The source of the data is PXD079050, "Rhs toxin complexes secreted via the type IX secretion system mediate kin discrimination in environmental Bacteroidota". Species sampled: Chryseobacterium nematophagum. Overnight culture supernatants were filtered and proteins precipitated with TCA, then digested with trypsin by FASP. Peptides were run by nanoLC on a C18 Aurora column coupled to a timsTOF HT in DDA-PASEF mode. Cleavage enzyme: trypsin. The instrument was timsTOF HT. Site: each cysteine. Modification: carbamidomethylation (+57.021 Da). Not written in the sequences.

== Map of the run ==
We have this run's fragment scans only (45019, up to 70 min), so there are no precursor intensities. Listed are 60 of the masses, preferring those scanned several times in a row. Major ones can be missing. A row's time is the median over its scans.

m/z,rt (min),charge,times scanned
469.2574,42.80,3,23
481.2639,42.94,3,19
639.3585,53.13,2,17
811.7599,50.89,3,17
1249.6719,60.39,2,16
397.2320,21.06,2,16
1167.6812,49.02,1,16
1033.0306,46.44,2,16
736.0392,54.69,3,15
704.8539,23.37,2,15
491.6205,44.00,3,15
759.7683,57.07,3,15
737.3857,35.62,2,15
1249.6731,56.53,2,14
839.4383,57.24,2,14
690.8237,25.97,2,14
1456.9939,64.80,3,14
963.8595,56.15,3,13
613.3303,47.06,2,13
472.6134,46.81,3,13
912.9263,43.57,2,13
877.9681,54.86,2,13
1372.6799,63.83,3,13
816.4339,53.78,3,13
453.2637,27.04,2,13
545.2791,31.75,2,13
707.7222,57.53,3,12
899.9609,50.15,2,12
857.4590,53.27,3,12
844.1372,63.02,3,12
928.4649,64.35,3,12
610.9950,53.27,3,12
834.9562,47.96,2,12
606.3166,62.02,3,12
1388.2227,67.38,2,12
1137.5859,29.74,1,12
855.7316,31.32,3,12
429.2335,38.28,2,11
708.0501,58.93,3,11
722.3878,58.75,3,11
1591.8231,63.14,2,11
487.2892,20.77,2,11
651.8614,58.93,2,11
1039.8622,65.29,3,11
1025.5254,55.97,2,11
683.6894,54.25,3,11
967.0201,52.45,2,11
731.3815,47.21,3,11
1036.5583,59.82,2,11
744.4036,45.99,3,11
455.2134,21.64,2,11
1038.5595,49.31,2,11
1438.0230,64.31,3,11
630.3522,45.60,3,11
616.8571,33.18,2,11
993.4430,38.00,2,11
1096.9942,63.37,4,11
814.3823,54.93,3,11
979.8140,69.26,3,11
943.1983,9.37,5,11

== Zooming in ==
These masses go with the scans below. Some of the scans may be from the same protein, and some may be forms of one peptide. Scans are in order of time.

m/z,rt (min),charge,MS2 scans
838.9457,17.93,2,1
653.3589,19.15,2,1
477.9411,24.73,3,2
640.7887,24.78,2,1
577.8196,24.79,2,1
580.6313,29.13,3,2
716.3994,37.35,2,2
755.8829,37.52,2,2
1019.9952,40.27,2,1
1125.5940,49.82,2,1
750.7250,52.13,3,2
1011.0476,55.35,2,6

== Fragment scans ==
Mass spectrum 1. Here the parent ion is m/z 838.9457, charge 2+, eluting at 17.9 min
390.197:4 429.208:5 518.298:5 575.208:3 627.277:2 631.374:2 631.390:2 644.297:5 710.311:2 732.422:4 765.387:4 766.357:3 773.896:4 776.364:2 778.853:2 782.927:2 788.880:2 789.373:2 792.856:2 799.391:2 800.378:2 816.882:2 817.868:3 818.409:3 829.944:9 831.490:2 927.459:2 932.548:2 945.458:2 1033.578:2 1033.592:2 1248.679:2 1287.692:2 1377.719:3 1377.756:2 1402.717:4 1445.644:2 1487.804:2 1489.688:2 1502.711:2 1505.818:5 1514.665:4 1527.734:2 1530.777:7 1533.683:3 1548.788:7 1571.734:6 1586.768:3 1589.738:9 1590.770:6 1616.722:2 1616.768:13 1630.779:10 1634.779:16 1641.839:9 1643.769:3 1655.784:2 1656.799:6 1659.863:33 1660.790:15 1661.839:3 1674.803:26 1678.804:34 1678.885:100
Peptide: NGKENTTTVTLKDQK
Estimated confidence: 99%
Matched peaks: 390.197 y3; 518.298 y4; 631.374 y5; 732.422 y6; 831.490 y7; 932.548 y8; 1033.592 y9; 1248.679 y11; 1377.719 y12; 1505.818 y13; 429.208 b4; 644.297 b6; 945.458 b9; 1287.692 b12; 1402.717 b13; 1530.777 b14; 1487.804 y13-H2O; 627.277 b6-NH3; 927.459 b9-H2O; 829.944 parent-H2O++

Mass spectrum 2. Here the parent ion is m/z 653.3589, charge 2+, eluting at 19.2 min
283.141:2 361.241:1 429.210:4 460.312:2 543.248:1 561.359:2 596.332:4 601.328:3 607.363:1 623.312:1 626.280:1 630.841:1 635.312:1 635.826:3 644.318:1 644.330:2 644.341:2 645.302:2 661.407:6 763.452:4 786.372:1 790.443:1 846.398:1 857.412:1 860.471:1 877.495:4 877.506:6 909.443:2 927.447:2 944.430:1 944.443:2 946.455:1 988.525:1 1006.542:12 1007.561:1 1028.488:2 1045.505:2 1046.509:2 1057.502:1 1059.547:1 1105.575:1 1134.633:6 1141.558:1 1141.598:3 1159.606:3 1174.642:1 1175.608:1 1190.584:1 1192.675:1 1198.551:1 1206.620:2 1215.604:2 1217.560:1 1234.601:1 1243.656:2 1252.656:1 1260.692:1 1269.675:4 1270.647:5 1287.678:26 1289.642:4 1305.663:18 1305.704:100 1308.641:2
Against scan 1, the neutral mass is about 371.17 Da lighter. The peaks in common include that scan's b4. Moved by the same mass: scan 1's b14 to 1159.606 (b11 here), y6 to 361.241 (y3 here), y7 to 460.312 (y4 here), y11 to 877.495 (y8 here), y12 to 1006.542 (y9 here).
Peptide: NGKENTTTVTLK
Estimated confidence: 99%
Matched peaks: 361.241 y3; 460.312 y4; 561.359 y5; 763.452 y7; 877.495 y8; 1006.542 y9; 1134.633 y10; 596.332 y11++; 429.210 b4; 543.248 b5; 846.398 b8; 1046.509 b10; 1159.606 b11; 860.471 y8-NH3; 988.525 y9-H2O; 1174.642 y11-NH3; 283.141 b3-NH3; 626.280 b6-H2O; 927.447 b9-H2O; 1028.488 b10-H2O; 1141.598 b11-H2O; 644.341 parent-H2O++; 1305.704 parent

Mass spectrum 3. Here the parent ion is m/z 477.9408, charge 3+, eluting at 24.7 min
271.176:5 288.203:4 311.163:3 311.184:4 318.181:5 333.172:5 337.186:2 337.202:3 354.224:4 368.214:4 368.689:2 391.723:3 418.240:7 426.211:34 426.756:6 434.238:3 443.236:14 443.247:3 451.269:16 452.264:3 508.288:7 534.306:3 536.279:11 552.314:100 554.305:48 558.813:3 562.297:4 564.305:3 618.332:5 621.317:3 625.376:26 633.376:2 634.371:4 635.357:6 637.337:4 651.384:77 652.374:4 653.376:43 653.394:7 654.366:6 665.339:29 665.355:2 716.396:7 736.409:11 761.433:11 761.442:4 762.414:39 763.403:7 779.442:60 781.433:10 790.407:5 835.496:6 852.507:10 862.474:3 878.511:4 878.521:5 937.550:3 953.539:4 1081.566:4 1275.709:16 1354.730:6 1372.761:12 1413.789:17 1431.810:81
Peptide: RPGDKVQVTYLR
Estimated confidence: 99%
Matched peaks: 288.203 y2; 451.269 y3; 552.314 y4; 651.384 y5; 779.442 y6; 878.511 y7; 1275.709 y11; 311.184 b3; 426.211 b4; 554.305 b5; 653.376 b6; 781.433 b7; 271.176 y2-NH3; 434.238 y3-NH3; 534.306 y4-H2O; 633.376 y5-H2O; 761.433 y6-H2O; 762.414 y6-NH3; 635.357 b6-H2O; 625.376 a6; 1431.810 parent

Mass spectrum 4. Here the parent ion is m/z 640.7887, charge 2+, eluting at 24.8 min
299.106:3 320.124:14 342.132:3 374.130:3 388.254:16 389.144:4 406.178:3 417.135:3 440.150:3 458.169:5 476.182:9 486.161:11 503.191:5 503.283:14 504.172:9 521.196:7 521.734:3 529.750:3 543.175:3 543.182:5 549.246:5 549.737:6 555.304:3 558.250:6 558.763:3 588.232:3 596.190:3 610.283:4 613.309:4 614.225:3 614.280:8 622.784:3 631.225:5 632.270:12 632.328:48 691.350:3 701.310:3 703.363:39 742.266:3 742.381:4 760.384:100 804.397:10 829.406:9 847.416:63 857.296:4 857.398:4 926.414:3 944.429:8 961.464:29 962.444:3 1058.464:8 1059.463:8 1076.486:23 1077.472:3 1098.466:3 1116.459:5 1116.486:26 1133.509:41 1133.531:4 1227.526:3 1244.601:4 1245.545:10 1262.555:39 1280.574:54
Peptide: FGDNSGAEDAGLK
Estimated confidence: 99%
Matched peaks: 388.254 y4; 503.283 y5; 632.328 y6; 703.363 y7; 760.384 y8; 847.416 y9; 961.464 y10; 1076.486 y11; 1133.509 y12; 320.124 b3; 521.196 b5; 742.381 y8-H2O; 829.406 y9-H2O; 944.429 y10-NH3; 1059.463 y11-NH3; 1116.486 y12-NH3; 558.250 y12-H2O++; 503.191 b5-H2O; 504.172 b5-NH3; 1116.459 b12-H2O; 1280.574 parent; 374.130 int GDNS

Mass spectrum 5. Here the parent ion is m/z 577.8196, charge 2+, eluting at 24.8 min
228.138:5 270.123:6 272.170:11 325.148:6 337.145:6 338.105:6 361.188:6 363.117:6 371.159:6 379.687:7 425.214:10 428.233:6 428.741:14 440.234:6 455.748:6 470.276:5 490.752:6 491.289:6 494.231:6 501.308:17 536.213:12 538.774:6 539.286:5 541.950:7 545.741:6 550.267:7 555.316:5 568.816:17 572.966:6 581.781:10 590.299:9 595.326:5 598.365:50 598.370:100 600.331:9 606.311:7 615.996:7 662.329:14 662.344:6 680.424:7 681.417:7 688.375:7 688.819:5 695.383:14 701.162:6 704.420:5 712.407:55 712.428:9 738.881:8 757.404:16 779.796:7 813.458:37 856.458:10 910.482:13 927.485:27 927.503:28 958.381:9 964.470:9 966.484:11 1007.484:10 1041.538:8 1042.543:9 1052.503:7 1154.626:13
Peptide: LNNTNPNVLR
Estimated confidence: 99%
Matched peaks: 501.308 y4; 598.365 y5; 712.407 y6; 813.458 y7; 927.503 y8; 1041.538 y9; 228.138 b2; 695.383 y6-NH3; 910.482 y8-NH3; 455.748 y8-NH3++; 325.148 b3-NH3; 425.214 b4-H2O; 568.816 parent-H2O++; 1154.626 parent; 1042.543 y9 iso1

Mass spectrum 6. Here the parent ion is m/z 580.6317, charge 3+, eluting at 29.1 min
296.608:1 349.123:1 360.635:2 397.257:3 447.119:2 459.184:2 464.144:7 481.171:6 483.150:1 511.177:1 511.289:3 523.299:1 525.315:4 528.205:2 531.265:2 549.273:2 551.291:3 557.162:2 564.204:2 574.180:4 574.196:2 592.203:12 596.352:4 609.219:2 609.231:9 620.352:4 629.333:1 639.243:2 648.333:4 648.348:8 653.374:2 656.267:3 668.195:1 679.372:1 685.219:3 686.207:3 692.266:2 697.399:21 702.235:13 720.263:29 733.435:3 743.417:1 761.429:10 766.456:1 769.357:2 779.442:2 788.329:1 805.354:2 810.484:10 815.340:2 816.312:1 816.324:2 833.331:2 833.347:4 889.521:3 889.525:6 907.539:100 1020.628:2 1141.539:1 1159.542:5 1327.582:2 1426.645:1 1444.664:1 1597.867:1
Peptide: M(ox)NSDQQIPLTAQHLK
Estimated confidence: 99%
Matched peaks: 397.257 y3; 525.315 y4; 596.352 y5; 697.399 y6; 810.484 y7; 907.539 y8; 1020.628 y9; 464.144 b4; 592.203 b5; 720.263 b6; 833.347 b7; 889.525 y8-H2O; 447.119 b4-NH3; 528.205 b5-CH4SO; 574.196 b5-H2O; 656.267 b6-CH4SO; 815.340 b7-H2O; 816.324 b7-NH3; 692.266 a6; 805.354 a7; 459.184 int SDQQ; 511.289 int PLTAQ; 648.348 int PLTAQH

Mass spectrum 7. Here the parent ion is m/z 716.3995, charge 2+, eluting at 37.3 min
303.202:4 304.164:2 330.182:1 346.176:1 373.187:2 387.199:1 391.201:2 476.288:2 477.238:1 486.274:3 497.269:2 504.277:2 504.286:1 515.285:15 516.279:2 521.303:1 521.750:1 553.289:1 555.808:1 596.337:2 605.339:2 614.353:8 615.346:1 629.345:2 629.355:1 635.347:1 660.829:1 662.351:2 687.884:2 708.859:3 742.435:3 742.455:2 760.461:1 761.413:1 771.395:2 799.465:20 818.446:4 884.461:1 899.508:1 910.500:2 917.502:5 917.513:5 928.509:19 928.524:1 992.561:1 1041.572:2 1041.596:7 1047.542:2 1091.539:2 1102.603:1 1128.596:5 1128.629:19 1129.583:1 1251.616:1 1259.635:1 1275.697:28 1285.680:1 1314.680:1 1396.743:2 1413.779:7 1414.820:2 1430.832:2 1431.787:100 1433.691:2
Peptide: GVFSLQ(deam)GKVPDGVK
Estimated confidence: 99%
Matched peaks: 303.202 y3; 515.285 y5; 614.353 y6; 742.455 y7; 799.465 y8; 928.509 y9; 1041.596 y10; 521.303 y10++; 1128.629 y11; 1275.697 y12; 687.884 y13++; 304.164 b3; 391.201 b4; 504.277 b5; 818.446 b8; 917.513 b9; 1129.583 b11; 1285.680 b13; 497.269 y5-H2O; 596.337 y6-H2O; 910.500 y9-H2O; 555.808 y11-H2O++; 629.345 y12-H2O++; 373.187 b4-H2O; 486.274 b5-H2O; 899.508 b9-H2O; 476.288 a5; 1431.787 parent; 477.238 int FSLQ(deam)

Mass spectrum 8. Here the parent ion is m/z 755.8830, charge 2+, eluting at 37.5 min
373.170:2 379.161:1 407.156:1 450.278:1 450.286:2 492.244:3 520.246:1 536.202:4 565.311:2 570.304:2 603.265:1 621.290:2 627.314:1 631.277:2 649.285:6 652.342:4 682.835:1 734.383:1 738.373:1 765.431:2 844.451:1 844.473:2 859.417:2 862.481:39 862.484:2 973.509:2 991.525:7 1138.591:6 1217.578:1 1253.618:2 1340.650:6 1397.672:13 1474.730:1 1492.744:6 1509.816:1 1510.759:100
Peptide: IGSDFEPLSDRFK
Estimated confidence: 99%
Matched peaks: 450.286 y3; 565.311 y4; 652.342 y5; 765.431 y6; 862.481 y7; 991.525 y8; 1138.591 y9; 1253.618 y10; 627.314 y10++; 1340.650 y11; 1397.672 y12; 373.170 b4; 520.246 b5; 649.285 b6; 859.417 b8; 1217.578 b11; 682.835 b12++; 844.473 y7-H2O; 973.509 y8-H2O; 631.277 b6-H2O; 492.244 a5; 621.290 a6; 1510.759 parent; 407.156 int GSDF

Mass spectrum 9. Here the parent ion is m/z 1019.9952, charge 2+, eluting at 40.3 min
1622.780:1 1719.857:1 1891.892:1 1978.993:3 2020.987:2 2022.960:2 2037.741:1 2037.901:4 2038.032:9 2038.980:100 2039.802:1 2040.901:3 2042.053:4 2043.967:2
Peptide: FGDNSGAEDAGLKMGDIITK
Estimated confidence: 60%
Competing matches: anything else, 40%
Matched peaks: 1719.857 y17; 1891.892 y19; 2038.980 parent

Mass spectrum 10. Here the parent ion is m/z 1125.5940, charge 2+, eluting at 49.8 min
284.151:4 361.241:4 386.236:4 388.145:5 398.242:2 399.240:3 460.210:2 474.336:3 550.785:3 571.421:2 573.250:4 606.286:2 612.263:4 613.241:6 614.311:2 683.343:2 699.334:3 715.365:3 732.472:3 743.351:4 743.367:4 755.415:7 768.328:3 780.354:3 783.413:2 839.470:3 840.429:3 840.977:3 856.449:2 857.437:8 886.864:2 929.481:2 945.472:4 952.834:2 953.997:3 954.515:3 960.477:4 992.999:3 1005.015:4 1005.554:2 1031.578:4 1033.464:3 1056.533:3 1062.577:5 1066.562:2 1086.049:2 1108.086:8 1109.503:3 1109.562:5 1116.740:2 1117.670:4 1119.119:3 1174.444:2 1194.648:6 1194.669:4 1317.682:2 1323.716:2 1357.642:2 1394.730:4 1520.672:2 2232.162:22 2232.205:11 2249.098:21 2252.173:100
Peptide: EITDNGILAEYHYSGLLLTK
Estimated confidence: 90%
Matched peaks: 361.241 y3; 474.336 y4; 1031.578 y9; 1194.648 y10; 1323.716 y11; 1394.730 y12; 839.470 y15++; 953.997 y17++; 573.250 b5; 743.351 b7; 856.449 b8; 1056.533 b10; 945.472 b17++; 612.263 b6-H2O; 613.241 b6-NH3; 992.999 b18-H2O++; 715.365 a7

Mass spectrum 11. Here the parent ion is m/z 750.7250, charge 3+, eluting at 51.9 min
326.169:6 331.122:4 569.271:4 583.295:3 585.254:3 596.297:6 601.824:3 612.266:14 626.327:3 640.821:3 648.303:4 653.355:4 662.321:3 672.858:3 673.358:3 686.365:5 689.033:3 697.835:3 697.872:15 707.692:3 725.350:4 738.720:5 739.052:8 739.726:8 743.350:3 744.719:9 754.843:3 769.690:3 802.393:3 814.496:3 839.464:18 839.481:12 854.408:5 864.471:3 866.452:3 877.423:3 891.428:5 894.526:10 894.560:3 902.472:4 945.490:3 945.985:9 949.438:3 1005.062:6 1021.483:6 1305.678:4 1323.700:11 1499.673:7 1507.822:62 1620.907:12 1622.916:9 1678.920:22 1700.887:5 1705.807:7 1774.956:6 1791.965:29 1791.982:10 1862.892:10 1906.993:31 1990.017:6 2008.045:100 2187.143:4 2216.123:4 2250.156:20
Same neutral mass as scan 10, in a different charge state, but 2 min later. The peaks in common include that scan's b7, y11 and y15++.
Peptide: EITDNGILAEYHYSGLLLTK
Estimated confidence: 90%
Matched peaks: 894.526 y8; 1323.700 y11; 697.872 y12++; 1507.822 y13; 1620.907 y14; 839.464 y15++; 1791.965 y16; 1906.993 y17; 2008.045 y18; 743.350 b7; 1305.678 y11-H2O; 653.355 y11-H2O++; 1774.956 y16-NH3; 945.490 y17-NH3++; 1990.017 y18-H2O; 326.169 b3-H2O; 612.266 b6-H2O; 725.350 b7-H2O; 744.719 parent-H2O+++; 2250.156 parent

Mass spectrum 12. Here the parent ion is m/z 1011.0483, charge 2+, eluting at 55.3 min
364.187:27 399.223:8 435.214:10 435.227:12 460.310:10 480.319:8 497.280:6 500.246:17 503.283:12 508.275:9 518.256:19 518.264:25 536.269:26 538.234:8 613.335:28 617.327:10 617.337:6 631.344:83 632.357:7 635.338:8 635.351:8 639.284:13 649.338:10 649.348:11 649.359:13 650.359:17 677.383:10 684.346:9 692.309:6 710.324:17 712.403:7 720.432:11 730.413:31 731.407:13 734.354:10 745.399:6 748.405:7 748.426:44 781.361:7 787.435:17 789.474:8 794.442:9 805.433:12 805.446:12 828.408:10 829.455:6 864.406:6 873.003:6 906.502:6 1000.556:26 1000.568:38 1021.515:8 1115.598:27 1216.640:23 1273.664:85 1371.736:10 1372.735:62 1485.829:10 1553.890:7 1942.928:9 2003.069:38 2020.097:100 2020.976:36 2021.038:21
Peptide: SYIATLVGTDPNTDISLLK
Estimated confidence: 99%
Matched peaks: 460.310 y4; 789.474 y7; 1000.568 y9; 1115.598 y10; 1216.640 y11; 1273.664 y12; 1372.735 y13; 1485.829 y14; 829.455 y16++; 364.187 b3; 435.227 b4; 536.269 b5; 649.359 b6; 748.426 b7; 805.446 b8; 906.502 b9; 1021.515 b10; 518.264 b5-H2O; 631.344 b6-H2O; 730.413 b7-H2O; 787.435 b8-H2O; 508.275 a5; 720.432 a7

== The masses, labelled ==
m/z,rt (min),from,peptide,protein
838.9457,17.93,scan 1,NGKENTTTVTLKDQK,PDZ domain-containing protein (A0A3M7LEG4)
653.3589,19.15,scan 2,NGKENTTTVTLK,PDZ domain-containing protein (A0A3M7LEG4)
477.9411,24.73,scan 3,RPGDKVQVTYLR,PDZ domain-containing protein (A0A3M7LEG4)
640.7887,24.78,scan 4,FGDNSGAEDAGLK,PDZ domain-containing protein (A0A3M7LEG4)
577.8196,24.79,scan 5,LNNTNPNVLR,Aerolysin family beta-barrel pore-forming toxin (A0A3M7LCF7)
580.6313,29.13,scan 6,M(ox)NSDQQIPLTAQHLK,Aerolysin family beta-barrel pore-forming toxin (A0A3M7LCF7)
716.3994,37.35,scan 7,GVFSLQ(deam)GKVPDGVK,Aerolysin family beta-barrel pore-forming toxin (A0A3M7LCF7)
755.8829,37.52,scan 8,IGSDFEPLSDRFK,PDZ domain-containing protein (A0A3M7LEG4)
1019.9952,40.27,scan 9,FGDNSGAEDAGLKMGDIITK (uncertain),"PDZ domain-containing protein (A0A3M7LEG4), if the peptide is right"
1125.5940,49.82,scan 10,EITDNGILAEYHYSGLLLTK,Uncharacterized protein (A0A3M7LFZ5)
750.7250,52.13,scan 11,EITDNGILAEYHYSGLLLTK,Uncharacterized protein (A0A3M7LFZ5)
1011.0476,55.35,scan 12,SYIATLVGTDPNTDISLLK,PDZ domain-containing protein (A0A3M7LEG4)

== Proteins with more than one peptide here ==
- Scans 1, 2, 3, 4, 8 and 12: 6 peptides of PDZ domain-containing protein (D1632_03765, A0A3M7LEG4). These scans cover residues 156-174, 340-352, 379-405 and 422-434 of its 509 residues. Scan 9 may belong here too.
- Scans 5, 6 and 7: 3 peptides of Aerolysin family beta-barrel pore-forming toxin (D1632_08630, A0A3M7LCF7). These scans cover residues 64-88 and 105-118 of its 330 residues.